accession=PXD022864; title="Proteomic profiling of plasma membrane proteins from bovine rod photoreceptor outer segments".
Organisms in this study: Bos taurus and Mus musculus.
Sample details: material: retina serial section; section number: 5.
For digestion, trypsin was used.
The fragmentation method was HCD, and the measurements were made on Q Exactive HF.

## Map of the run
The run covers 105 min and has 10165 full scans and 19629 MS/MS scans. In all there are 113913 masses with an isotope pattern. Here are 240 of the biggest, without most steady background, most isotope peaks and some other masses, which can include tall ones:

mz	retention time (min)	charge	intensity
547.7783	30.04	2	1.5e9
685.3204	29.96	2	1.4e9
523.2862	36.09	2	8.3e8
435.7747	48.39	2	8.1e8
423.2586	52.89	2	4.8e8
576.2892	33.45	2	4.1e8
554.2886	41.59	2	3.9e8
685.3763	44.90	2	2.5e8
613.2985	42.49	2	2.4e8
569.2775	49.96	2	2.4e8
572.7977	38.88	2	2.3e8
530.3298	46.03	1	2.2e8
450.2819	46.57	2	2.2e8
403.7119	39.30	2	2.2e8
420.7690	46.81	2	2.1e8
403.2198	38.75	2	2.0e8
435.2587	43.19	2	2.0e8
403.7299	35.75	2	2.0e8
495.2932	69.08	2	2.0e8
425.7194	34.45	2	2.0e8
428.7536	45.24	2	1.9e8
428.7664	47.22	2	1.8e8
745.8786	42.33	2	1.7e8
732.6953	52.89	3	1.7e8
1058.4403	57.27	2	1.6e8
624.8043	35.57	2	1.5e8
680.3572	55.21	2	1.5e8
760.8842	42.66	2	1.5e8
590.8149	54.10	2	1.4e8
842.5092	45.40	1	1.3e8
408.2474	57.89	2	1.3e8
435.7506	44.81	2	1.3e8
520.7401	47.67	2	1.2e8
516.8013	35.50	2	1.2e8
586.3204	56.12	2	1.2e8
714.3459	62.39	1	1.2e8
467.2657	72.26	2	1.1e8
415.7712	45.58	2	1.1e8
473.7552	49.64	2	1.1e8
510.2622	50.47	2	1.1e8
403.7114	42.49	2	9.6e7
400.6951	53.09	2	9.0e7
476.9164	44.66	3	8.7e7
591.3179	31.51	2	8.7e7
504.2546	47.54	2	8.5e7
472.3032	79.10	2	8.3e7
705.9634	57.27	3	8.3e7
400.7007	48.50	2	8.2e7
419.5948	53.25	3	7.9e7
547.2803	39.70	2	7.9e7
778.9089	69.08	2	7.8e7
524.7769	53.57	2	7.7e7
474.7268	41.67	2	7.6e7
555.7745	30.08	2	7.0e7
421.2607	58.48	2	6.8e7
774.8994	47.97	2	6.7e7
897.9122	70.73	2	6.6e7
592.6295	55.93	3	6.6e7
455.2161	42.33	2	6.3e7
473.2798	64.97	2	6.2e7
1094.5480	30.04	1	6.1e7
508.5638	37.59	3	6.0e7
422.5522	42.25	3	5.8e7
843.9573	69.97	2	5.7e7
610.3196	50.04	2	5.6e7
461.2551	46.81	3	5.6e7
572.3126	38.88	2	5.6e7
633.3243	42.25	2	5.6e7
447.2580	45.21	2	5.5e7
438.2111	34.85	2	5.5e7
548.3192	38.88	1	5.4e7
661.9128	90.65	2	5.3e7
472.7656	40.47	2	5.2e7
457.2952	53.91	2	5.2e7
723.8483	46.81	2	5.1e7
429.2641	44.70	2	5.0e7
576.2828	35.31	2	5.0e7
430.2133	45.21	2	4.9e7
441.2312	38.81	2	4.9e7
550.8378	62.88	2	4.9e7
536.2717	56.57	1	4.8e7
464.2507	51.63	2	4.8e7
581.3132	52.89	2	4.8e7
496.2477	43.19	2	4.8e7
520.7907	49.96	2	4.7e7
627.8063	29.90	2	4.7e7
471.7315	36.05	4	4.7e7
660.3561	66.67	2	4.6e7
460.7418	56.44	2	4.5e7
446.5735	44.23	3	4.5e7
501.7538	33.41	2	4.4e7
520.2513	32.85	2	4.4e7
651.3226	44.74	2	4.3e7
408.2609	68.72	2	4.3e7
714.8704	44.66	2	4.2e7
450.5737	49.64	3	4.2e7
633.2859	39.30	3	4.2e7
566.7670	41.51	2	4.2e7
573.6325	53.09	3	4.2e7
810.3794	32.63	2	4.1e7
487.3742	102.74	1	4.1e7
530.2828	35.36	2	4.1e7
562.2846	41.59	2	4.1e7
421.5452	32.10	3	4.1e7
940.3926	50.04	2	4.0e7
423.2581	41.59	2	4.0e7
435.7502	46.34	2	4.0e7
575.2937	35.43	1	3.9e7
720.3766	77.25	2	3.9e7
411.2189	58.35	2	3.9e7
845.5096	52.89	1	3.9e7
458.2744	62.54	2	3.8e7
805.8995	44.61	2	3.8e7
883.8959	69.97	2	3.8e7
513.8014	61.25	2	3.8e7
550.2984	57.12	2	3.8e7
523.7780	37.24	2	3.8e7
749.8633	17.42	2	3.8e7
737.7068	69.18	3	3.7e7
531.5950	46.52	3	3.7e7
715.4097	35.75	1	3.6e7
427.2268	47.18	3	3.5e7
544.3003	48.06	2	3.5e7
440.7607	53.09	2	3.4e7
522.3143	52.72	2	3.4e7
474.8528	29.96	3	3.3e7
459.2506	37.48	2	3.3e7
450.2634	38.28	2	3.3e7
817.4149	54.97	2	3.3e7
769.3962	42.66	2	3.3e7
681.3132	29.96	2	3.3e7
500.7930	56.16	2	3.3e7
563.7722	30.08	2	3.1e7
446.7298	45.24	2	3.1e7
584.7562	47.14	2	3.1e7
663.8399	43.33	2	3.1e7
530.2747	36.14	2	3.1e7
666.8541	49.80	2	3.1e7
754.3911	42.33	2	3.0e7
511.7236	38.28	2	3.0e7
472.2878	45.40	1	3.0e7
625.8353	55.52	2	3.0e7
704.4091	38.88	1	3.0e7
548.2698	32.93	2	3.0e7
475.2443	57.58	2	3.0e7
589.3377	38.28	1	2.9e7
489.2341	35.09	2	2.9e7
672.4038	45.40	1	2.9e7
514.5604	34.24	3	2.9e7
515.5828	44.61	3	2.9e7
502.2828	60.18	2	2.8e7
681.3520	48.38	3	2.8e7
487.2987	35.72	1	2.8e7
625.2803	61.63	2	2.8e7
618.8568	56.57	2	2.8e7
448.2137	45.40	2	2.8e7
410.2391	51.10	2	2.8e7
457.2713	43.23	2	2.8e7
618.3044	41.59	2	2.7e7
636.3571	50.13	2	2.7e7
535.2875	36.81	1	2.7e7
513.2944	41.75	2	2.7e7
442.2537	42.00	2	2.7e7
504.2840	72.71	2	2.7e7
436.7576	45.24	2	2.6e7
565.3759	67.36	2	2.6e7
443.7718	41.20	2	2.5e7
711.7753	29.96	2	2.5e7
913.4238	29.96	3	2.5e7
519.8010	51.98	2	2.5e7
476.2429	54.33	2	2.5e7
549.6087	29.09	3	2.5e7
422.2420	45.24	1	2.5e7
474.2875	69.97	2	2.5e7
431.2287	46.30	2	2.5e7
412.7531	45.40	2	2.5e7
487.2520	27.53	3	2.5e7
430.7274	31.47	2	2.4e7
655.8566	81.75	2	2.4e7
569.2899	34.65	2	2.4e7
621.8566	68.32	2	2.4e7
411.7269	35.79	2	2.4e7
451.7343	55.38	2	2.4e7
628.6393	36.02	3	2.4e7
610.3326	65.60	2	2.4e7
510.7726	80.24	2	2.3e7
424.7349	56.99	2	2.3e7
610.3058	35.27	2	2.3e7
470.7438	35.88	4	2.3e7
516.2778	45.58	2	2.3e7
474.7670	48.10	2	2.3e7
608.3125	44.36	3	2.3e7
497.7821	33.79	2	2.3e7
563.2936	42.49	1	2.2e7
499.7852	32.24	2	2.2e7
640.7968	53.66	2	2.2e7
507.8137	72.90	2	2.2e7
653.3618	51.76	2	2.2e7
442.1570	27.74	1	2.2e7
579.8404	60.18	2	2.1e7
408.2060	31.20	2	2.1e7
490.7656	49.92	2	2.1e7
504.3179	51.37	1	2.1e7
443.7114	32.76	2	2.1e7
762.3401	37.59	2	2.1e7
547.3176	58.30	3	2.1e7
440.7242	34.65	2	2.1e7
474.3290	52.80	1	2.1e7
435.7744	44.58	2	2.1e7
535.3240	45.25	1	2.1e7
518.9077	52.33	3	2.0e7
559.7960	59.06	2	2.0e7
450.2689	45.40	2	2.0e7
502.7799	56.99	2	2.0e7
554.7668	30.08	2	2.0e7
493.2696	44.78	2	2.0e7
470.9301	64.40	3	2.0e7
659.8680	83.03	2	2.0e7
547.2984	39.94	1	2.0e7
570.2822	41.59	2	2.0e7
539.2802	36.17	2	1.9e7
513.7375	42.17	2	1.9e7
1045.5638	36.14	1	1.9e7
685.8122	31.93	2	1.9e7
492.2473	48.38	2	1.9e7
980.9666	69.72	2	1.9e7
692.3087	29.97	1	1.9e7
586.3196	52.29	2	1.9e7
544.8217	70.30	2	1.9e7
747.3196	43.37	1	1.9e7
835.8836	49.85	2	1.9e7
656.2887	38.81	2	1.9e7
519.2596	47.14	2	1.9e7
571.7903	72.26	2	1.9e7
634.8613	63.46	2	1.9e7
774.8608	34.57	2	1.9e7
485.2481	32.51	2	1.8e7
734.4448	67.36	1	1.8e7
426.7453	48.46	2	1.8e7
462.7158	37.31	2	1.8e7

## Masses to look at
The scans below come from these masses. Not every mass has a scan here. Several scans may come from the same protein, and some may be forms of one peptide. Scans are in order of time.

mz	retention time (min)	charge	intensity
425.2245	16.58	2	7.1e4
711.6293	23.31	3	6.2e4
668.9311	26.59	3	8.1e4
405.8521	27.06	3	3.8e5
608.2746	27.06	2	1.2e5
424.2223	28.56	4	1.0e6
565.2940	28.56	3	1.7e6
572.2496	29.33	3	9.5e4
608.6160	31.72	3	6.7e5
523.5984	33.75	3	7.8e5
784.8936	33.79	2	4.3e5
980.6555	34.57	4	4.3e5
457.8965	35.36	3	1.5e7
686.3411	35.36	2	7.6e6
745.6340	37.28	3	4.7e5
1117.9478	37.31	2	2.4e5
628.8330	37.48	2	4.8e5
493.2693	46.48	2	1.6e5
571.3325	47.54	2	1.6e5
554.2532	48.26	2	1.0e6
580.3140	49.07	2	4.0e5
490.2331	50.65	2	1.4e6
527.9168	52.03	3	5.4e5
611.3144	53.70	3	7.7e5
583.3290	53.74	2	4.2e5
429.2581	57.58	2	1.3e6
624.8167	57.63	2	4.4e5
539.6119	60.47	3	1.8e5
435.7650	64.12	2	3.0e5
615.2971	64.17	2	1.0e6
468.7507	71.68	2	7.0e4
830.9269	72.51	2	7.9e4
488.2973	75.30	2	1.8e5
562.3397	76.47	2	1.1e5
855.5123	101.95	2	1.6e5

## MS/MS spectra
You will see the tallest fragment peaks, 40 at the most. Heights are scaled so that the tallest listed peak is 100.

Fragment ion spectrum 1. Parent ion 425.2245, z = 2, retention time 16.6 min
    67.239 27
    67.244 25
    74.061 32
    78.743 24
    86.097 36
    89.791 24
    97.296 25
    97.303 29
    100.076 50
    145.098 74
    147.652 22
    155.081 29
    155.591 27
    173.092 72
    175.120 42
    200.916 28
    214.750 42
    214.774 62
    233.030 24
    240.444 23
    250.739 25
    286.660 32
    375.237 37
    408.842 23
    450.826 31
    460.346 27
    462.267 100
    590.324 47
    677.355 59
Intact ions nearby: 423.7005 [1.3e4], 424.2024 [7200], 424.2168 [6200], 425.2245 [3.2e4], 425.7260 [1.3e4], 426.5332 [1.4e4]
Candidates:
* ATSQSSIR [0.99]
Matched peaks: y1 = 175.12, y3 = 375.24, y4 = 462.27, y5 = 590.32, y6 = 677.36, b2 = 173.09, y5-18^2 = 286.66, b2-18 = 155.08, a2 = 145.10, immonium T = 74.06, immonium L/I = 86.10

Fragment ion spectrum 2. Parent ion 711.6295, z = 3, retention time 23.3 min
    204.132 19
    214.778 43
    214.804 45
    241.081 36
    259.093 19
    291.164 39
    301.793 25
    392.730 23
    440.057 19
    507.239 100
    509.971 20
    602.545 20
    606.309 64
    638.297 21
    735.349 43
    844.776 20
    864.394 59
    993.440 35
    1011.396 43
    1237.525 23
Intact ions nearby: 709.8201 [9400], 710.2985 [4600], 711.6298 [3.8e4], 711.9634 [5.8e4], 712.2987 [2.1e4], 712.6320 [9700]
Candidates:
* KHQEDEEDEEEEVSESGK [0.99]
Matched peaks: y2 = 204.13, y3 = 291.16, y5 = 507.24, y6 = 606.31, y7 = 735.35, y8 = 864.39, y9 = 993.44, y11 = 1237.53, b5 = 638.30, b8 = 1011.40, int(EE-18) = 241.08, int(EE) = 259.09

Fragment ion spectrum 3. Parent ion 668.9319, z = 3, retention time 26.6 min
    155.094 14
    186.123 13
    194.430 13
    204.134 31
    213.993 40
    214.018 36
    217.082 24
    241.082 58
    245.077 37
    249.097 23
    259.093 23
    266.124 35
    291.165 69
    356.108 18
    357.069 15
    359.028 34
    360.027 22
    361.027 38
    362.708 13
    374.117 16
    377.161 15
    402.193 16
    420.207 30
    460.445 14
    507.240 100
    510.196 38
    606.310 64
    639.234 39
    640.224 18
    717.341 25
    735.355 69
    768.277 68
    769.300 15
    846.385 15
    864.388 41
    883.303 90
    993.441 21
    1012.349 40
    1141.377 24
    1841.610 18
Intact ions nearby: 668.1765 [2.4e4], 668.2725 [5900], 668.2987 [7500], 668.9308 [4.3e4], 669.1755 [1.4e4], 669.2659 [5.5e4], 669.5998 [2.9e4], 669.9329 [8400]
Relative to scan 2, this peptide measures about 128.09 Da lighter. Recurring here: that scan's y2, y3, y5, y6, y7, y8 and y9. Shifted by that mass: that scan's b5 to 510.20 (b4 here), b8 to 883.30 (b7 here).
Candidates:
* HQEDEEDEEEEVSESGK [0.99]
Matched peaks: y2 = 204.13, y3 = 291.17, y4 = 420.21, y5 = 507.24, y6 = 606.31, y7 = 735.36, y8 = 864.39, y9 = 993.44, b2 = 266.12, b4 = 510.20, b5 = 639.23, b6 = 768.28, b7 = 883.30, b8 = 1012.35, b9 = 1141.38, y2-18 = 186.12, y4-18 = 402.19, y7-18 = 717.34, y8-18 = 846.39, b2-17 = 249.10, b3-18 = 377.16, int(SE) = 217.08, int(EE-18) = 241.08, int(ED) = 245.08, int(EE) = 259.09, int(EDE-18) = 356.11, int(EDE) = 374.12

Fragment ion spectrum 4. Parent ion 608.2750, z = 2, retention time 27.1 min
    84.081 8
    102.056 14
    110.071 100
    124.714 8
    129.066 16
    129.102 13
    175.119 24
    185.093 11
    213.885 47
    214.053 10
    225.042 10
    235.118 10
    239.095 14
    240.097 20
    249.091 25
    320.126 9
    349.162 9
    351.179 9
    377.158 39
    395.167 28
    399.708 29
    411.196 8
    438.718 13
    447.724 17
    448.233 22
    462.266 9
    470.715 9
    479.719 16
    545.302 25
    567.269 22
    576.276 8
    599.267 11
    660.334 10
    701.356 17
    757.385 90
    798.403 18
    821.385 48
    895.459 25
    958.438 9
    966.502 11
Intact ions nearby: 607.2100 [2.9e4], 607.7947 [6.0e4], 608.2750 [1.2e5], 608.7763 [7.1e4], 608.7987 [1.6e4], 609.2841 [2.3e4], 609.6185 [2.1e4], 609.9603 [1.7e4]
Candidates:
* EQHPDM[Oxidation]SVTR [0.90]
Matched peaks: y1 = 175.12, y4 = 462.27, y7 = 821.39, y7^2 = 411.20, y8 = 958.44, y8^2 = 479.72, b3 = 395.17, y5-64 = 545.30, y6-64 = 660.33, y7-64 = 757.39, y8-64^2 = 447.72, y8-18^2 = 470.72, b2-18 = 240.10, b3-18 = 377.16, a1 = 102.06, prec-64^2 = 576.28, prec-18^2 = 599.27, immonium H = 110.07

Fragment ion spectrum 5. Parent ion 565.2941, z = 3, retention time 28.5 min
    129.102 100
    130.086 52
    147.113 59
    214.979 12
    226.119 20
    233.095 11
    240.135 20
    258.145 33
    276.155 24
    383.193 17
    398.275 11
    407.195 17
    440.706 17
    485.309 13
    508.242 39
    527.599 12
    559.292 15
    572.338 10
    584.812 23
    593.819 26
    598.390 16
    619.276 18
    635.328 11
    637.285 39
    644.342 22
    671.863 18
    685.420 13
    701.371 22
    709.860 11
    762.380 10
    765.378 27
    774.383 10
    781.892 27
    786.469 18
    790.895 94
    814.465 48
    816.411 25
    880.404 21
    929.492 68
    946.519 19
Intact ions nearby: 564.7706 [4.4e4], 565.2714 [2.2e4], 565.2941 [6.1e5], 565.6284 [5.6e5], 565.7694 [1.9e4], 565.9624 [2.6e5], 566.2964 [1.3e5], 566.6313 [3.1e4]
Candidates:
* DALTAEKSKIETEMK [0.70]
* DALTAEKSKIETMEK [0.20]
Matched peaks, taking the likeliest candidate: y1 = 147.11, y3 = 407.20, y4 = 508.24, y5 = 637.29, b8 = 816.41, b11^2 = 593.82, b12^2 = 644.34, b14^2 = 774.38, y1-18 = 129.10, y1-17 = 130.09, y5-18 = 619.28, b4-18 = 383.19, b11-18^2 = 584.81, b14-18^2 = 765.38, prec-18^3 = 559.29

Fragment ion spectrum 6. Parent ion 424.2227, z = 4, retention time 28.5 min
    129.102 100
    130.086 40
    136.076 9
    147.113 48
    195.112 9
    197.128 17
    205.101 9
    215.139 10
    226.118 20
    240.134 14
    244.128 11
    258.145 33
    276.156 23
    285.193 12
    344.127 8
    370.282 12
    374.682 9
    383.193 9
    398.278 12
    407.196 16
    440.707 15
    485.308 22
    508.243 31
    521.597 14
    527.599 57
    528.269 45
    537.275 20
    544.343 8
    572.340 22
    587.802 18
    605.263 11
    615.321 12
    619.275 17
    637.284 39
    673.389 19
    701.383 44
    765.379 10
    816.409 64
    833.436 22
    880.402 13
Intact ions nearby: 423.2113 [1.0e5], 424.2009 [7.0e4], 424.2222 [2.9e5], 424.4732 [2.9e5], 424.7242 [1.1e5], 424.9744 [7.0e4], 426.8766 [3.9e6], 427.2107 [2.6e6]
Candidates:
* DALTAEKSKIETEMK [0.85]
* DALTAEKSKIETMEK [0.05]
Matched peaks, taking the likeliest candidate: y1 = 147.11, y3 = 407.20, y4 = 508.24, y5 = 637.28, b8 = 816.41, y1-18 = 129.10, y1-17 = 130.09, y5-18 = 619.28, b4-18 = 383.19, b14-18^2 = 765.38

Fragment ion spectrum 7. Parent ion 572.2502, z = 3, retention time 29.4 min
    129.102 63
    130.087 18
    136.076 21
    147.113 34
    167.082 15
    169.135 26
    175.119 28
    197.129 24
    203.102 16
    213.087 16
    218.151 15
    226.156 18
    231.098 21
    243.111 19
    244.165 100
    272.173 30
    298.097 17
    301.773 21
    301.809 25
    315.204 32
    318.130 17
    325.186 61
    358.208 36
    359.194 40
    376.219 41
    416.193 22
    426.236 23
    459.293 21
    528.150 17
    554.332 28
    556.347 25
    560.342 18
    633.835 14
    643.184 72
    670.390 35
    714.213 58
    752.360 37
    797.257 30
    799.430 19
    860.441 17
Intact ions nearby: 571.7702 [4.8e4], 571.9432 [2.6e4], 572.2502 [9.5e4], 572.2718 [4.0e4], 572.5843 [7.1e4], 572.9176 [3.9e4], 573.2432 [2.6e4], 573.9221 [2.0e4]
Candidates:
* HC[Carbamidomethyl]DDDATTENGALAPK [0.99]
Matched peaks: y1 = 147.11, y2 = 244.17, y3 = 315.20, y6 = 556.35, y7 = 670.39, y8 = 799.43, b2 = 298.10, b4 = 528.15, b5 = 643.18, b6 = 714.21, y1-18 = 129.10, y1-17 = 130.09, y2-18 = 226.16, b7-18 = 797.26, int(NGA) = 243.11

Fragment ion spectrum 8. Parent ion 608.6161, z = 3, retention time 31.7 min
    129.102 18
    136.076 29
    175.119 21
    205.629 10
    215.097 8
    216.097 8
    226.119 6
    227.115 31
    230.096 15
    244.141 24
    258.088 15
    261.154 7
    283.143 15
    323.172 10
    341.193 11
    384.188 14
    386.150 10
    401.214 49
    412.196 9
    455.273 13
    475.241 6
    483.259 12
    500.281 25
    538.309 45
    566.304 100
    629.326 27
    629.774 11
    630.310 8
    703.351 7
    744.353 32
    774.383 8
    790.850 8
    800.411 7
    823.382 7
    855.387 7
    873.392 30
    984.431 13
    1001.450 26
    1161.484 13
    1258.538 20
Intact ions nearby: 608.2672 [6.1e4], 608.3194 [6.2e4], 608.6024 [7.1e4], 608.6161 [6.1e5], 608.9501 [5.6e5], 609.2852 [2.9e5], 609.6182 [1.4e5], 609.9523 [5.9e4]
Candidates:
* SRPPQPC[Carbamidomethyl]QEDEVPER [0.99]
Matched peaks: y1 = 175.12, y3 = 401.21, y4 = 500.28, y5 = 629.33, y6 = 744.35, y7 = 873.39, y8 = 1001.45, y9 = 1161.48, y10 = 1258.54, y10^2 = 629.77, y13^2 = 790.85, b2 = 244.14, b3 = 341.19, b5 = 566.30, b7 = 823.38, b7^2 = 412.20, y3-17 = 384.19, y4-17 = 483.26, y7-18 = 855.39, y8-17 = 984.43, b2-17 = 227.12, b6-18^2 = 323.17, a5 = 538.31, int(PQ) = 226.12, int(PC[Carbamidomethyl]-28) = 230.10, int(PC[Carbamidomethyl]) = 258.09, int(QPC[Carbamidomethyl]) = 386.15

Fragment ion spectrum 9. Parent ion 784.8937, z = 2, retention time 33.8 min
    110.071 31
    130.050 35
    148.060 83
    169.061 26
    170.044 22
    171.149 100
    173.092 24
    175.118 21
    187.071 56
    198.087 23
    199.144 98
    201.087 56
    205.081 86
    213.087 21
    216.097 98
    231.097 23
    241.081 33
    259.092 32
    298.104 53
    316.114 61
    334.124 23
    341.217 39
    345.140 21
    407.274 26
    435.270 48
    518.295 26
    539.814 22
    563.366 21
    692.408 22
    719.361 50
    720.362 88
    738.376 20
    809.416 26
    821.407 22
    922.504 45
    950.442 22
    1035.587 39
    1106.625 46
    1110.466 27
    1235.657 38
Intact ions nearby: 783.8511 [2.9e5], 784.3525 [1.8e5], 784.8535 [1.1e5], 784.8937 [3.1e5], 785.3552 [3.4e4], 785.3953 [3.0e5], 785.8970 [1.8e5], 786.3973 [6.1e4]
Candidates:
* VVVHKETELAEEGE [0.99]
Matched peaks: y1 = 148.06, y2 = 205.08, y3 = 334.12, b2 = 199.14, b4 = 435.27, b5 = 563.37, b6 = 692.41, b8 = 922.50, b9 = 1035.59, b9^2 = 518.30, b10 = 1106.63, b11 = 1235.66, y1-18 = 130.05, y2-18 = 187.07, y3-18 = 316.11, a2 = 171.15, a4 = 407.27, int(AE-28) = 173.09, int(AE) = 201.09, int(ET-18) = 213.09, int(ET) = 231.10, int(EE-18) = 241.08, int(EE) = 259.09, immonium H = 110.07

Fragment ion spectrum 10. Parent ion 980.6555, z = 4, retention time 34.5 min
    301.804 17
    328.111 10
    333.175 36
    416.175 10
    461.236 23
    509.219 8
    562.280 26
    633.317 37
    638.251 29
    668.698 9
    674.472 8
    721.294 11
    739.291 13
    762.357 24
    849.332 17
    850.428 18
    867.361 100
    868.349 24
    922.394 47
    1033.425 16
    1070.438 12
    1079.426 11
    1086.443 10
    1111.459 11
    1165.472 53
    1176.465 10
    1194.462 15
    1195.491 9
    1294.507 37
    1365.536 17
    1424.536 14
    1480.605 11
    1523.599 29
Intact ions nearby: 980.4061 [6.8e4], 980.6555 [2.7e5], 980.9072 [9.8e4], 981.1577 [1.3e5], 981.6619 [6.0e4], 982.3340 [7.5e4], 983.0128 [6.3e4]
Candidates:
* HEGQGETQPDDTEVKDGEGETEANAEDQC[Carbamidomethyl]EATQGEK via the M+1 peak [0.90]
Matched peaks: y3 = 333.18, y4 = 461.24, y5 = 562.28, y6 = 633.32, y7 = 762.36, y8 = 922.39, y10 = 1165.47, y11 = 1294.51, y12 = 1365.54, b5 = 509.22, b6 = 638.25, b7 = 739.29, b8 = 867.36, b10 = 1079.43, b11 = 1194.46, b13 = 1424.54, b14 = 1523.60, y9-17 = 1033.43, b7-18 = 721.29, b8-18 = 849.33, b11-18 = 1176.47, b21-18^2 = 1111.46, int(PDD) = 328.11, int(QGET) = 416.18

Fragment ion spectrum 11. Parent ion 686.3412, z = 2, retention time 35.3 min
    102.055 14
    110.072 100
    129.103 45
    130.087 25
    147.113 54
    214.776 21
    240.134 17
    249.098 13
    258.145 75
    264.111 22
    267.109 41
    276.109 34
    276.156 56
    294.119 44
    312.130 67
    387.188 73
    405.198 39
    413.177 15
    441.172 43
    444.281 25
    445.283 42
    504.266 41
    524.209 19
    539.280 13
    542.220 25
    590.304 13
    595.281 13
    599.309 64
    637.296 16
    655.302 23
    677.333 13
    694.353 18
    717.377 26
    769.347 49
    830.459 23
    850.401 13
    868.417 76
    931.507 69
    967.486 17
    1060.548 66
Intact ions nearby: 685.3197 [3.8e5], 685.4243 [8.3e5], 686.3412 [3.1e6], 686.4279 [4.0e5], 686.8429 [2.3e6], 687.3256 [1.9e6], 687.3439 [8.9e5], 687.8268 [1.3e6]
Candidates:
* SSHETLNVVEEK [0.99]
Matched peaks: y1 = 147.11, y2 = 276.16, y3 = 405.20, y4 = 504.27, y6 = 717.38, y7 = 830.46, y8 = 931.51, y9 = 1060.55, y10^2 = 599.31, b3 = 312.13, b4 = 441.17, b5 = 542.22, b6 = 655.30, b7 = 769.35, b8 = 868.42, b9 = 967.49, y1-18 = 129.10, y1-17 = 130.09, y2-18 = 258.15, y3-18 = 387.19, y10-18^2 = 590.30, b3-18 = 294.12, b5-18 = 524.21, b6-18 = 637.30, b8-18 = 850.40, a4 = 413.18, prec-18^2 = 677.33, int(HE-18) = 249.10, int(HE) = 267.11, immonium E = 102.06, immonium H = 110.07

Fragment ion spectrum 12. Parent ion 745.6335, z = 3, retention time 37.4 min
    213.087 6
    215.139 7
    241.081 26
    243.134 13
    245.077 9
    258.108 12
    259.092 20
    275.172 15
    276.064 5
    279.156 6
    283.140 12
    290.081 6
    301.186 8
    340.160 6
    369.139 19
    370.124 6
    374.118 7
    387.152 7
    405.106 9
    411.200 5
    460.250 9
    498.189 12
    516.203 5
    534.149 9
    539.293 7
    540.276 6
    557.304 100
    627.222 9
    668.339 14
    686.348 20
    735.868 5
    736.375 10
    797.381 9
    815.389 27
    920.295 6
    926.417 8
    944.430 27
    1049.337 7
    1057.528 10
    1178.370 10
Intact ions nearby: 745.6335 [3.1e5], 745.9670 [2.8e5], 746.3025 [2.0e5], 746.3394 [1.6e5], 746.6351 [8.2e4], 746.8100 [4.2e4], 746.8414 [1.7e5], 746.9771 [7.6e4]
Candidates:
* EEQEEC[Carbamidomethyl]DEELEEEPGQGAK [0.99]
Matched peaks: y3 = 275.17, y5 = 460.25, y6 = 557.30, y6^2 = 279.16, y7 = 686.35, y8 = 815.39, y9 = 944.43, y10 = 1057.53, b2 = 259.09, b3 = 387.15, b7 = 920.30, b8 = 1049.34, b9 = 1178.37, y6-17 = 540.28, y7-18 = 668.34, y8-18 = 797.38, y9-18 = 926.42, b2-18 = 241.08, b3-18 = 369.14, b3-17 = 370.12, b4-18 = 498.19, b5-18 = 627.22, int(EL-28) = 215.14, int(EL) = 243.13, int(DE) = 245.08, int(EQ) = 258.11, int(C[Carbamidomethyl]D) = 276.06, int(PGQ) = 283.14, int(EC[Carbamidomethyl]) = 290.08, int(PGQG) = 340.16, int(DEE) = 374.12, int(EC[Carbamidomethyl]D) = 405.11, int(PGQGA) = 411.20, int(EEC[Carbamidomethyl]D) = 534.15

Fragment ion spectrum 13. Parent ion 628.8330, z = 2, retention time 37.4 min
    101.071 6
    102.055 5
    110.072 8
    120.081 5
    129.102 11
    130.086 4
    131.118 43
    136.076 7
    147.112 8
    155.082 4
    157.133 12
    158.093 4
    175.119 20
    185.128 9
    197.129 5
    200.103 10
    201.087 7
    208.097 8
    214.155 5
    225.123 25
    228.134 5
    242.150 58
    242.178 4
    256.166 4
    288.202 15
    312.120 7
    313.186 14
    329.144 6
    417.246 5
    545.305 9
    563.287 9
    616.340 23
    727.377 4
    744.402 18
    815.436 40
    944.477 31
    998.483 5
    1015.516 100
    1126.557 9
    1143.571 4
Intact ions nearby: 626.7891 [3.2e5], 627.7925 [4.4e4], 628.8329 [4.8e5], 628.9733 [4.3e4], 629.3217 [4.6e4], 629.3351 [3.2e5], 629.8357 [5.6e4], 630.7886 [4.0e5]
Candidates:
* LQAEAQAQELR [0.99]
Matched peaks: y1 = 175.12, y2 = 288.20, y3 = 417.25, y4 = 545.31, y5 = 616.34, y6 = 744.40, y7 = 815.44, y8 = 944.48, y9 = 1015.52, y10 = 1143.57, b2 = 242.15, b3 = 313.19, y1-17 = 158.09, y6-17 = 727.38, y9-17 = 998.48, y10-17 = 1126.56, y10-18^2 = 563.29, b2-17 = 225.12, a2 = 214.16, int(QA) = 200.10, int(AE) = 201.09, int(QAE) = 329.14, immonium Q = 101.07, immonium E = 102.06

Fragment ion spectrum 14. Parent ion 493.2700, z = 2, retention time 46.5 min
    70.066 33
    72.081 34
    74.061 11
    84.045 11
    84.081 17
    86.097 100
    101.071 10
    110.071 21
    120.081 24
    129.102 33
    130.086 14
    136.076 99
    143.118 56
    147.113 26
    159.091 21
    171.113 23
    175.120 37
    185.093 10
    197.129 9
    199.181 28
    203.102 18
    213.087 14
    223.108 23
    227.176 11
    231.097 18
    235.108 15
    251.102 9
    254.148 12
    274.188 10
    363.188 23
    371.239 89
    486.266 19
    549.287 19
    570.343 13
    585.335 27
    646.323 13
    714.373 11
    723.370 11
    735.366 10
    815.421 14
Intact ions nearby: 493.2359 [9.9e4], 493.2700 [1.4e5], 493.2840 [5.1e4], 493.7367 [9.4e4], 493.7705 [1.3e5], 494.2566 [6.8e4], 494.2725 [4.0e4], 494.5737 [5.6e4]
Candidates:
* GLTEVDPVR [0.99]
Matched peaks: y1 = 175.12, y2 = 274.19, y3 = 371.24, y4 = 486.27, y5 = 585.34, y6 = 714.37, y7 = 815.42, b2 = 171.11, b3-18 = 254.15, a2 = 143.12, int(DP-28) = 185.09, int(PV) = 197.13, int(TE-28) = 203.10, int(DP) = 213.09, int(TE) = 231.10, immonium P = 70.07, immonium V = 72.08, immonium T = 74.06, immonium E-18 = 84.05, immonium L/I = 86.10

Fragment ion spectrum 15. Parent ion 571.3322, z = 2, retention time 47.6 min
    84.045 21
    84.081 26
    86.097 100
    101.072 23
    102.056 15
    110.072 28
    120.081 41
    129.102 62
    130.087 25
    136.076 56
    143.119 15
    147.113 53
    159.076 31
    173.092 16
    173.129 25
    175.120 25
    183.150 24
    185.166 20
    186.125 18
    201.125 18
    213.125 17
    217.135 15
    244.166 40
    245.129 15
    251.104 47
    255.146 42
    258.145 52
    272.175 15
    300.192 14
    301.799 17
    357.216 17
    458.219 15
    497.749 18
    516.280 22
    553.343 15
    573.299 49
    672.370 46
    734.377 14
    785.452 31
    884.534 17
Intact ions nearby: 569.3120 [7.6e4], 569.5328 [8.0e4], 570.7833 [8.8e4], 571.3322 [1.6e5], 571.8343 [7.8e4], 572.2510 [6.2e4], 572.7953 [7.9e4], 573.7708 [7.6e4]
Candidates:
* TGVVIVGPSGAGK [0.99]
Matched peaks: y1 = 147.11, y6 = 516.28, y7 = 573.30, y8 = 672.37, y9 = 785.45, y10 = 884.53, b2 = 159.08, b3 = 258.15, b4 = 357.22, y1-18 = 129.10, y1-17 = 130.09, y2-18 = 186.13, immonium K-17 = 84.08, immonium L/I = 86.10

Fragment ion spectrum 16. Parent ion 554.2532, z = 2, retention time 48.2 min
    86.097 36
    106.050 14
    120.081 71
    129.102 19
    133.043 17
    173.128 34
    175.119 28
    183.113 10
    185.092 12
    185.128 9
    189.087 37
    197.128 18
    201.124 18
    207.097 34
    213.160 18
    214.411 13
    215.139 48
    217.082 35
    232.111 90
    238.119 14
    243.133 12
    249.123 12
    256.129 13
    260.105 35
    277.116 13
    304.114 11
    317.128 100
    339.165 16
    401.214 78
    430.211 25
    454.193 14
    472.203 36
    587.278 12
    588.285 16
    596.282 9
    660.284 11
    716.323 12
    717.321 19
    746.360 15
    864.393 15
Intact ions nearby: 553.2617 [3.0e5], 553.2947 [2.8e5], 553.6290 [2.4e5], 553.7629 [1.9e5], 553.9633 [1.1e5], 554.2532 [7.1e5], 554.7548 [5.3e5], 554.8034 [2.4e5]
Candidates:
* C[Carbamidomethyl]VGLPSATDTS [0.99]
Matched peaks: y1 = 106.05, y2 = 207.10, b2 = 260.11, b3 = 317.13, b4 = 430.21, y2-18 = 189.09, y3-18 = 304.11, y7-18 = 660.28, b6-18 = 596.28, a1 = 133.04, a2 = 232.11, int(PS) = 185.09, int(TD) = 217.08, int(PSA-18) = 238.12, int(PSA) = 256.13, int(PSATD) = 472.20, immonium L/I = 86.10

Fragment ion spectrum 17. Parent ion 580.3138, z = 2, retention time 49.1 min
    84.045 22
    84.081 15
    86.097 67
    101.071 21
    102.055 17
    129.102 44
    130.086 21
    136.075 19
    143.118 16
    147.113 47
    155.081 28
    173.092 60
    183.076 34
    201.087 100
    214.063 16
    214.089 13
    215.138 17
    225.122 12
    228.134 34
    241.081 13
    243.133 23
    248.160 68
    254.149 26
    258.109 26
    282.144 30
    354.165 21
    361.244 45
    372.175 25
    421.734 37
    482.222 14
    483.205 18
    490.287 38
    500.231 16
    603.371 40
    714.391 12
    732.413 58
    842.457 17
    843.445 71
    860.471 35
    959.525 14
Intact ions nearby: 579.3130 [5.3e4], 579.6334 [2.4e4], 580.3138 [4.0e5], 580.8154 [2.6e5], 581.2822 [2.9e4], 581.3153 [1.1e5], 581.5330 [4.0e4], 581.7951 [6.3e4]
Candidates:
* EAVQELEITK [0.99]
Matched peaks: y1 = 147.11, y2 = 248.16, y3 = 361.24, y4 = 490.29, y5 = 603.37, y6 = 732.41, y7 = 860.47, b2 = 201.09, y1-18 = 129.10, y1-17 = 130.09, y7-18 = 842.46, y7-17 = 843.45, y7-18^2 = 421.73, b2-18 = 183.08, b3-18 = 282.14, a1 = 102.06, a2 = 173.09, int(IT) = 215.14, int(EL-18) = 225.12, int(VQ) = 228.13, int(EL) = 243.13, int(QE) = 258.11, int(ELE-18) = 354.17, int(ELE) = 372.18, int(QELE) = 500.23, immonium E-18 = 84.05, immonium K-17 = 84.08, immonium L/I = 86.10, immonium Q = 101.07

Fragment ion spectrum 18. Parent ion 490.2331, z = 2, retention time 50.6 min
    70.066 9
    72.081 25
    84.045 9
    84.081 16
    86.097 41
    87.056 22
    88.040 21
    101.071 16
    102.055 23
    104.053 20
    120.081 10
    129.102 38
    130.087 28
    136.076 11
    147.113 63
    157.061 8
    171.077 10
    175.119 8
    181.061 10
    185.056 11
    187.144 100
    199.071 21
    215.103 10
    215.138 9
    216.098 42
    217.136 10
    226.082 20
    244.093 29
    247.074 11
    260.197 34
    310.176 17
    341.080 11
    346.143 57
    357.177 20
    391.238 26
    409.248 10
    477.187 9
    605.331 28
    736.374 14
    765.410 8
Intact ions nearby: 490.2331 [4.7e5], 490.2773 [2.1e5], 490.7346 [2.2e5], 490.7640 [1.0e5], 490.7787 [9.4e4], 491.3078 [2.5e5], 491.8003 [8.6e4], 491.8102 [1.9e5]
Candidates:
* NEMDVMIK [0.99]
Matched peaks: y1 = 147.11, y2 = 260.20, y3 = 391.24, y5 = 605.33, y6 = 736.37, b2 = 244.09, y1-18 = 129.10, y1-17 = 130.09, b2-18 = 226.08, a1 = 87.06, a2 = 216.10, int(DV) = 215.10, int(MD) = 247.07, int(MDV) = 346.14, int(MDVM) = 477.19, immonium V = 72.08, immonium E-18 = 84.05, immonium K-17 = 84.08, immonium L/I = 86.10, immonium D = 88.04, immonium E = 102.06, immonium M = 104.05

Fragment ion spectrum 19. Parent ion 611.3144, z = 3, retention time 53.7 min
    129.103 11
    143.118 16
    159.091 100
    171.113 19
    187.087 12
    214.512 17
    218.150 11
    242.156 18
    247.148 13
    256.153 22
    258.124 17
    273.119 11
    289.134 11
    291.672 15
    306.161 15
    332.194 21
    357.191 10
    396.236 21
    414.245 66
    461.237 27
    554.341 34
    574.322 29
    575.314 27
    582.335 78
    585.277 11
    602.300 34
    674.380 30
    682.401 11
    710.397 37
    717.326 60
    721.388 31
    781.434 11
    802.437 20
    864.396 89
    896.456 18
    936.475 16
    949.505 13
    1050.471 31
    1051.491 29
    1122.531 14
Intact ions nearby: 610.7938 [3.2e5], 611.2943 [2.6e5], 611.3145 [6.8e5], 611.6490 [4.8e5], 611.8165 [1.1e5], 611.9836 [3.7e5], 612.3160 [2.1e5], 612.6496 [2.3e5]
Candidates:
* RGLSPAQADSQFLENAK [0.99]
Matched peaks: y2 = 218.15, y3 = 332.19, y4 = 461.24, y5 = 574.32, y6 = 721.39, y8 = 936.48, y9 = 1051.49, y10 = 1122.53, b4 = 414.25, b5^2 = 256.15, b6 = 582.34, b6^2 = 291.67, b7 = 710.40, b8 = 781.43, b9 = 896.46, y1-18 = 129.10, b4-18 = 396.24, b5-18^2 = 247.15, a6 = 554.34, a7 = 682.40, int(GL-28) = 143.12, int(GL) = 171.11

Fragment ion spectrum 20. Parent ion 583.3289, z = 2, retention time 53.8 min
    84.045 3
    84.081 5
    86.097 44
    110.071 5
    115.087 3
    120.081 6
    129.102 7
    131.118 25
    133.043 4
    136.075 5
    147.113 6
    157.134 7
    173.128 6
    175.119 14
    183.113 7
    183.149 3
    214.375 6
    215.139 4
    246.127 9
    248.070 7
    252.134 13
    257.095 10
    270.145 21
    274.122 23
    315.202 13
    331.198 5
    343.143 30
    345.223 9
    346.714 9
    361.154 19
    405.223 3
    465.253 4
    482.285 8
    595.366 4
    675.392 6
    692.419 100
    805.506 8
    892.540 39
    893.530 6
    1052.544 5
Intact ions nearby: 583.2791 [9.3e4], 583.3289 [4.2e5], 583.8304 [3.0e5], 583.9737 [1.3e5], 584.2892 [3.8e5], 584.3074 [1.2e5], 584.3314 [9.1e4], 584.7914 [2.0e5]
Candidates:
* LC[Carbamidomethyl]SIPIHGIR [0.99]
Matched peaks: y1 = 175.12, y3 = 345.22, y4 = 482.29, y5 = 595.37, y6 = 692.42, y6^2 = 346.71, y7 = 805.51, y8 = 892.54, b2 = 274.12, b3 = 361.15, y4-17 = 465.25, y6-17 = 675.39, b3-18 = 343.14, a2 = 246.13, int(C[Carbamidomethyl]S) = 248.07, int(PIHG) = 405.22, immonium L/I = 86.10, immonium H = 110.07, immonium C(cam) = 133.04

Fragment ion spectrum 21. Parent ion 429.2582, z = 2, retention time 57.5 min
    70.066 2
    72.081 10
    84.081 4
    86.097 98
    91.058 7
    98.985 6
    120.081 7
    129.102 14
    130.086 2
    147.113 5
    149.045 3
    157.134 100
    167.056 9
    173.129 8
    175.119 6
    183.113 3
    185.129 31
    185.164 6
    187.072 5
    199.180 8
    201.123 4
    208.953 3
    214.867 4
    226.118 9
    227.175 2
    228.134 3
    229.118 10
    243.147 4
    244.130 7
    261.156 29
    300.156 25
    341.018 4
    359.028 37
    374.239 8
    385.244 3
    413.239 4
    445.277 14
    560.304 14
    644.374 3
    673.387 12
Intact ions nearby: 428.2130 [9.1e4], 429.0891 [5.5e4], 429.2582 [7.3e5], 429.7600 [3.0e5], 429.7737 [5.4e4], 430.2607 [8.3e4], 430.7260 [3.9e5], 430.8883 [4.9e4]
Candidates:
* ALLDALNK [0.99]
Matched peaks: y1 = 147.11, y2 = 261.16, y3 = 374.24, y4 = 445.28, y5 = 560.30, y6 = 673.39, b2 = 185.13, b4 = 413.24, y1-18 = 129.10, y1-17 = 130.09, y2-18 = 243.15, y2-17 = 244.13, a2 = 157.13, a4 = 385.24, int(DA) = 187.07, int(LL-28) = 199.18, int(LD-28) = 201.12, int(LL) = 227.18, int(LN) = 228.13, int(LD) = 229.12, int(LDA) = 300.16, immonium K-17 = 84.08, immonium L/I = 86.10

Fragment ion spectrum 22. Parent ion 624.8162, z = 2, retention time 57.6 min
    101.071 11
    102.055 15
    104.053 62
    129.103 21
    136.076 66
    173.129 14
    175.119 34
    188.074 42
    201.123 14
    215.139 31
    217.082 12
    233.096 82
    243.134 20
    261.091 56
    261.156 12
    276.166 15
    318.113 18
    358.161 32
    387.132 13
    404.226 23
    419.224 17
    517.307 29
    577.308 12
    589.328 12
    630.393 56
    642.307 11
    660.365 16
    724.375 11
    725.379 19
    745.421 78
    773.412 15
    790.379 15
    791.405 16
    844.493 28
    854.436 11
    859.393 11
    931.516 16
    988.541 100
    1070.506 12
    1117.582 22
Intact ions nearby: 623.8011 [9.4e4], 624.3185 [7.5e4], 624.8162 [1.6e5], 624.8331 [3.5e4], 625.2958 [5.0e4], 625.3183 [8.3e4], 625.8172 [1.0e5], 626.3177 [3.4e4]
Candidates:
* MEGSVDLLQTR [0.99]
Matched peaks: y1 = 175.12, y2 = 276.17, y3 = 404.23, y4 = 517.31, y5 = 630.39, y6 = 745.42, y7 = 844.49, y8 = 931.52, y9 = 988.54, y10 = 1117.58, b2 = 261.09, b3 = 318.11, b4-18 = 387.13, a2 = 233.10, immonium Q = 101.07, immonium E = 102.06, immonium M = 104.05

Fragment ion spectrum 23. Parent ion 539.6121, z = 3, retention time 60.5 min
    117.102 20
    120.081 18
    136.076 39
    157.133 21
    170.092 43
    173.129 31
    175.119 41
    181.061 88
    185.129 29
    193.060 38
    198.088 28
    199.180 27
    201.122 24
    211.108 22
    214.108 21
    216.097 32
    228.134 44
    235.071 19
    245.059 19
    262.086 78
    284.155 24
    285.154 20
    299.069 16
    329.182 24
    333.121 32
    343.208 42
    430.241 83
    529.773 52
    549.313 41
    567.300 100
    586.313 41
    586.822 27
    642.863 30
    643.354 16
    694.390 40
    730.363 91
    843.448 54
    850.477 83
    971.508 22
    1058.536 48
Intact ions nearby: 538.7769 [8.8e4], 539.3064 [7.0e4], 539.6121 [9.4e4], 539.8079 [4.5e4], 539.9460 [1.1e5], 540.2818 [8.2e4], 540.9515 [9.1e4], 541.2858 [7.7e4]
Candidates:
* NM[Oxidation]ALLSQLYHSPAR [0.99]
Matched peaks: y1 = 175.12, y3 = 343.21, y4 = 430.24, y5 = 567.30, y5^2 = 284.16, y6 = 730.36, y7 = 843.45, y8 = 971.51, y9 = 1058.54, y9^2 = 529.77, y10^2 = 586.31, y11^2 = 642.86, b2 = 262.09, b3 = 333.12, b2-64 = 198.09, b2-17 = 245.06, int(AL-28) = 157.13, int(LS-28) = 173.13, int(AL) = 185.13, int(LS) = 201.12, int(SQ) = 216.10, int(LSQ) = 329.18, immonium Y = 136.08

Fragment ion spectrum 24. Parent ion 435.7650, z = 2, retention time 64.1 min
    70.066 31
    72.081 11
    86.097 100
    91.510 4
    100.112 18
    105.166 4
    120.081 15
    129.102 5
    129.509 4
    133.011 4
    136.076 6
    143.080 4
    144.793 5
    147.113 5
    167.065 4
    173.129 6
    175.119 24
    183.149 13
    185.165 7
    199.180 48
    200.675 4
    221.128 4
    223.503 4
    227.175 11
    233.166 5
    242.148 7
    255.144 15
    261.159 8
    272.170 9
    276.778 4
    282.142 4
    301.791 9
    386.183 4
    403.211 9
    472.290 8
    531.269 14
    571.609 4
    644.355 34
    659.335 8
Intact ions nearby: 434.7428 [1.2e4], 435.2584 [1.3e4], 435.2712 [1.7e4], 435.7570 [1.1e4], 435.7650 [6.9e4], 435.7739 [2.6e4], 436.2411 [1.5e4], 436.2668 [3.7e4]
Candidates:
* LILQMPR [0.95]
Matched peaks: y1 = 175.12, y2 = 272.17, y3 = 403.21, y4 = 531.27, y5 = 644.36, b2 = 227.18, y2-17 = 255.14, y3-17 = 386.18, a2 = 199.18, int(LQ) = 242.15, immonium P = 70.07, immonium L/I = 86.10

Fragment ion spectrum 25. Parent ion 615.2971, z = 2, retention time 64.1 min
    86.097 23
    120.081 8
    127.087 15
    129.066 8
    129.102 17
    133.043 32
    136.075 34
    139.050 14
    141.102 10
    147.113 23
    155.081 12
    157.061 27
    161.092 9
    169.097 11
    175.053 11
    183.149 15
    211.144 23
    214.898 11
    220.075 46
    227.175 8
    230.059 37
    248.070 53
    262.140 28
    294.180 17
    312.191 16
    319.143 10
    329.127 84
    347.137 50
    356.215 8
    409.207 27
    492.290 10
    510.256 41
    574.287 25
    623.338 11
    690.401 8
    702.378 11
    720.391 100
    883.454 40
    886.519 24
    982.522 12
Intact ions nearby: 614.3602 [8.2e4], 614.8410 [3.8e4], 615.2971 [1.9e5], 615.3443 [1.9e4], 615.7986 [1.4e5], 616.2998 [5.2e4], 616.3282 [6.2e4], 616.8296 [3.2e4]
Candidates:
* C[Carbamidomethyl]SVYPLTFDK [0.99]
Matched peaks: y1 = 147.11, y2 = 262.14, y3 = 409.21, y4 = 510.26, y5 = 623.34, y6 = 720.39, y7 = 883.45, y8 = 982.52, b2 = 248.07, b3 = 347.14, y1-18 = 129.10, y6-18 = 702.38, b2-18 = 230.06, b3-18 = 329.13, a1 = 133.04, a2 = 220.08, a3 = 319.14, int(PL-28) = 183.15, int(PL) = 211.14, int(PLT-18) = 294.18, int(PLT) = 312.19, int(PLTFD) = 574.29, immonium L/I = 86.10, immonium F = 120.08, immonium Y = 136.08

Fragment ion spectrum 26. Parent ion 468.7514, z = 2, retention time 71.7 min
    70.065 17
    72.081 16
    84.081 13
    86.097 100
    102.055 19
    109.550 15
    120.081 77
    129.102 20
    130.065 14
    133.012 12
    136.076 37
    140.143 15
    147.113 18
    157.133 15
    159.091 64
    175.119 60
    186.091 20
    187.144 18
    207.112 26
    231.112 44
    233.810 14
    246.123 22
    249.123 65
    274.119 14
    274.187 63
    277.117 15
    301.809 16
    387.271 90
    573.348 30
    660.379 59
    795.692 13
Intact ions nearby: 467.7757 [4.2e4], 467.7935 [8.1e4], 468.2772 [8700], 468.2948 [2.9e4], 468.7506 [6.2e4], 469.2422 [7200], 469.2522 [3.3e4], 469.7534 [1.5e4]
Candidates:
* EFSWIVR [0.98]
Matched peaks: y1 = 175.12, y2 = 274.19, y3 = 387.27, y4 = 573.35, y5 = 660.38, b2 = 277.12, a1 = 102.06, a2 = 249.12, int(SW-28) = 246.12, int(SW) = 274.12, immonium V = 72.08, immonium L/I = 86.10, immonium F = 120.08, immonium W = 159.09

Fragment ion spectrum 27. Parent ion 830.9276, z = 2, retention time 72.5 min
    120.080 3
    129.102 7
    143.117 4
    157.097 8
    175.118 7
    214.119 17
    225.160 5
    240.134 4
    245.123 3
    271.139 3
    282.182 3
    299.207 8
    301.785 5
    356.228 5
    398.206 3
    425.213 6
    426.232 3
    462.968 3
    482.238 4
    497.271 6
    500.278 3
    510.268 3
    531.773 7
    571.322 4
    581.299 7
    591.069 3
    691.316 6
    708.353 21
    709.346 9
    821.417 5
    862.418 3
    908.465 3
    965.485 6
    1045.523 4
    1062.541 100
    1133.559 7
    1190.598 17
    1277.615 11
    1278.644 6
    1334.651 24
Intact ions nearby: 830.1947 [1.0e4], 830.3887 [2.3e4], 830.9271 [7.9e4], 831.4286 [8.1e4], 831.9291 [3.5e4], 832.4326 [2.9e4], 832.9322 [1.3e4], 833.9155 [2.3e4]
Candidates:
* GVGLGSGAPGSLPC[Carbamidomethyl]YLR [0.99]
Matched peaks: y1 = 175.12, y5 = 708.35, y7 = 908.47, y8 = 965.49, y9 = 1062.54, y9^2 = 531.77, y11 = 1190.60, y12 = 1277.62, y13 = 1334.65, b2 = 157.10, b3 = 214.12, y5-17 = 691.32, y9-17 = 1045.52, b7-18 = 510.27, b8-18 = 581.30, a2 = 129.10

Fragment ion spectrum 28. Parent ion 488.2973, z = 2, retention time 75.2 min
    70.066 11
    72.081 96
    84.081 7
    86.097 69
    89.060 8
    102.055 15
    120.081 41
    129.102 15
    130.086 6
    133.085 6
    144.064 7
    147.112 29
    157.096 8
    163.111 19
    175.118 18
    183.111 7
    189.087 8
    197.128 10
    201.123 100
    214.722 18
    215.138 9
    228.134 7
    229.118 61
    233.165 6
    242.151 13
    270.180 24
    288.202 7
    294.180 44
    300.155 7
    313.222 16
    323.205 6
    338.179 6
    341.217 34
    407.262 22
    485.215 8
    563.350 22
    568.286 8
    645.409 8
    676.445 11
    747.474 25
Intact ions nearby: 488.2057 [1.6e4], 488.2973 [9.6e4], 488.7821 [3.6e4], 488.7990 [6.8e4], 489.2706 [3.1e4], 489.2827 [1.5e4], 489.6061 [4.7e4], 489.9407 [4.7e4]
Candidates:
* VEALGVIFK [0.99]
Matched peaks: y1 = 147.11, y2 = 294.18, y3 = 407.26, y5 = 563.35, y6 = 676.45, y7 = 747.47, b2 = 229.12, b3 = 300.16, y1-18 = 129.10, y1-17 = 130.09, a2 = 201.12, int(GV) = 157.10, int(ALG) = 242.15, int(LGV) = 270.18, int(ALGV) = 341.22, immonium V = 72.08, immonium K-17 = 84.08, immonium L/I = 86.10, immonium E = 102.06, immonium F = 120.08

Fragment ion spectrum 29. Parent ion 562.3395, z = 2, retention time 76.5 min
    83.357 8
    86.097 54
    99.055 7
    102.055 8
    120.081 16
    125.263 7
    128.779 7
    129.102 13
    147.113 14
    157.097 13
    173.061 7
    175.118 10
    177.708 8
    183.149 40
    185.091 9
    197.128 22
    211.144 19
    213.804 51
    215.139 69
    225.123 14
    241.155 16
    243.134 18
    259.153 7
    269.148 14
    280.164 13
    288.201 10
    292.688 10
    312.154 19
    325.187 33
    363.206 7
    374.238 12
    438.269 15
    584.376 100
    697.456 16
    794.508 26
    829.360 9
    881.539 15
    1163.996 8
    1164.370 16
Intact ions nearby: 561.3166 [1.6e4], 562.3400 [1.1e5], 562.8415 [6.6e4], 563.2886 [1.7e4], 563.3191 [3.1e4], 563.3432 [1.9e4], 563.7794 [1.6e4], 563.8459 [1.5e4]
Candidates:
* ELSPLPLNLK [0.99]
Matched peaks: y1 = 147.11, y3 = 374.24, y5 = 584.38, y5^2 = 292.69, y6 = 697.46, y7 = 794.51, y8 = 881.54, b2 = 243.13, y1-18 = 129.10, b2-18 = 225.12, b3-18 = 312.15, a1 = 102.06, a2 = 215.14, int(SP-28) = 157.10, int(PL-28) = 183.15, int(SP) = 185.09, int(PL) = 211.14, int(PLN) = 325.19, int(LPLN) = 438.27, immonium L/I = 86.10

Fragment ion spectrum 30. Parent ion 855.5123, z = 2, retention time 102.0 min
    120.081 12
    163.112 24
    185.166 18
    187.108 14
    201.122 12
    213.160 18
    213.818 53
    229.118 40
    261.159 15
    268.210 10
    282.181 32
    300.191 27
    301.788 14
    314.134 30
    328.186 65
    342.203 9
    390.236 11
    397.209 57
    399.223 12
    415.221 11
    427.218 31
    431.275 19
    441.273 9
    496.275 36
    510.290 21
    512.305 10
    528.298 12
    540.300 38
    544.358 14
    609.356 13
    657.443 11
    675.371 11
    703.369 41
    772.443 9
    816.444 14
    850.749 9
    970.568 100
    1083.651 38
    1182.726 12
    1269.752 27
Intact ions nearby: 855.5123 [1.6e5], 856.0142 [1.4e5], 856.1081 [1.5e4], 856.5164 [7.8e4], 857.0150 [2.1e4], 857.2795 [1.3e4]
Candidates:
* LDVLSVIPTDLLYIK[Label:13C(6)15N(2)] [0.99]
Matched peaks: y2 = 268.21, y3 = 431.28, y4 = 544.36, y5 = 657.44, y8 = 970.57, y9 = 1083.65, y10 = 1182.73, y11 = 1269.75, b2 = 229.12, b3 = 328.19, b4 = 441.27, b5 = 528.30, b5-18 = 510.29, b6-18 = 609.36, a2 = 201.12, a3 = 300.19, int(VL-28) = 185.17, int(SV) = 187.11, int(VL) = 213.16, int(PTD) = 314.13, int(DLL) = 342.20, int(LLY) = 390.24, int(DVLS) = 415.22, int(IPTD) = 427.22, int(PTDLL) = 540.30, int(PTDLLY) = 703.37

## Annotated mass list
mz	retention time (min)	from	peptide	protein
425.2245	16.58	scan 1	ATSQSSIR	Tmx1
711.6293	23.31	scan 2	KHQEDEEDEEEEVSESGK	Dhx16
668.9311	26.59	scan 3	HQEDEEDEEEEVSESGK	Dhx16
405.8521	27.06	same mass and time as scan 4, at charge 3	EQHPDM[Oxidation]SVTR	Epb41l2
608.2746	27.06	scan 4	EQHPDM[Oxidation]SVTR	Epb41l2
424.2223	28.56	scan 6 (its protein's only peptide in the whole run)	DALTAEKSKIETEMK	CACYBP (rests on one peptide)
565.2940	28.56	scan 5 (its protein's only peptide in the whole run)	DALTAEKSKIETEMK (uncertain)	CACYBP, if the peptide is right (rests on one peptide)
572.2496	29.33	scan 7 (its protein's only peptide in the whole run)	HC[Carbamidomethyl]DDDATTENGALAPK	Znf24 (rests on one peptide)
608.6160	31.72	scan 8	SRPPQPC[Carbamidomethyl]QEDEVPER	Plpp2
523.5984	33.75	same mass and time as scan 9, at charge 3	VVVHKETELAEEGE	Epb41l2
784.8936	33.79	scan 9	VVVHKETELAEEGE	Epb41l2
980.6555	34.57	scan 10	HEGQGETQPDDTEVKDGEGETEANAEDQC[Carbamidomethyl]EATQGEK via the M+1 peak	Slc24a1
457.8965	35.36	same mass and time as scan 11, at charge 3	SSHETLNVVEEK	Epb41l2
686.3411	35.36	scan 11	SSHETLNVVEEK	Epb41l2
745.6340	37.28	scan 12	EEQEEC[Carbamidomethyl]DEELEEEPGQGAK	Epb41l2
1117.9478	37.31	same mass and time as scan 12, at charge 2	EEQEEC[Carbamidomethyl]DEELEEEPGQGAK	Epb41l2
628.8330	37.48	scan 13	LQAEAQAQELR	Fyco1
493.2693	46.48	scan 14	GLTEVDPVR	Elp1
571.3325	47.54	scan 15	TGVVIVGPSGAGK	Dync2h1
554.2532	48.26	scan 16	C[Carbamidomethyl]VGLPSATDTS	Tmx1
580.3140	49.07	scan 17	EAVQELEITK	Fyco1
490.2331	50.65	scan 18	NEMDVMIK	Impa1
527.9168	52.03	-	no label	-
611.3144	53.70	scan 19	RGLSPAQADSQFLENAK	Epb41l2
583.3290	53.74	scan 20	LC[Carbamidomethyl]SIPIHGIR	Impa1
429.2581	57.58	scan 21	ALLDALNK	Rgs9bp
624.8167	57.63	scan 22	MEGSVDLLQTR	Cnga1
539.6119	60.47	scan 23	NM[Oxidation]ALLSQLYHSPAR	Elavl1
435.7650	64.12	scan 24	LILQMPR	Elp1 (or a close relative)
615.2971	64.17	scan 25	C[Carbamidomethyl]SVYPLTFDK	Gnb5
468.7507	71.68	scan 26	EFSWIVR	Fyco1
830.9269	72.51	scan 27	GVGLGSGAPGSLPC[Carbamidomethyl]YLR	Paqr4
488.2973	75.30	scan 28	VEALGVIFK	Pde6c
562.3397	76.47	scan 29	ELSPLPLNLK	Dync2h1
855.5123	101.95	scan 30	LDVLSVIPTDLLYIK[Label:13C(6)15N(2)]	Cnga1

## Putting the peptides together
- Scans 1 and 16: 2 peptides of Thioredoxin-related transmembrane protein 1 (Tmx1, Q8VBT0). These scans cover residues 258-265 and 268-278 of its 278 residues.
- Scans 2 and 3: 2 peptides of Pre-mRNA-splicing factor ATP-dependent RNA helicase DHX16 (Dhx16, Q921Y1). These scans cover residues 130-147 of its 1044 residues.
- Scans 4, 9, 11, 12 and 19: 5 peptides of Band 4.1-like protein 2 (Epb41l2, O70318). These scans cover residues 376-392, 665-676, 751-769 and 964-987 of its 988 residues.
- Scans 13, 17 and 26: 3 peptides of FYVE and coiled-coil domain-containing protein 1 (Fyco1, Q8VDC1). These scans cover residues 685-695, 1003-1012 and 1144-1150 of its 1437 residues.
- Scans 14 and 24: 2 peptides of Elongator complex protein 1 (Elp1, Q7TT37). These scans cover residues 40-48 and 708-714 of its 1333 residues. 1 of the peptides could also come from a close relative.
- Scans 15 and 29: 2 peptides of Cytoplasmic dynein 2 heavy chain 1 (Dync2h1, Q45VK7). These scans cover residues 1973-1985 and 3701-3710 of its 4306 residues.
- Scans 18 and 20: 2 peptides of Inositol monophosphatase 1 (Impa1, O55023). These scans cover residues 29-36 and 182-191 of its 277 residues.
- Scans 22 and 30: 2 peptides of Cyclic nucleotide-gated channel alpha-1 (Cnga1, P29974). These scans cover residues 240-254 and 622-632 of its 684 residues.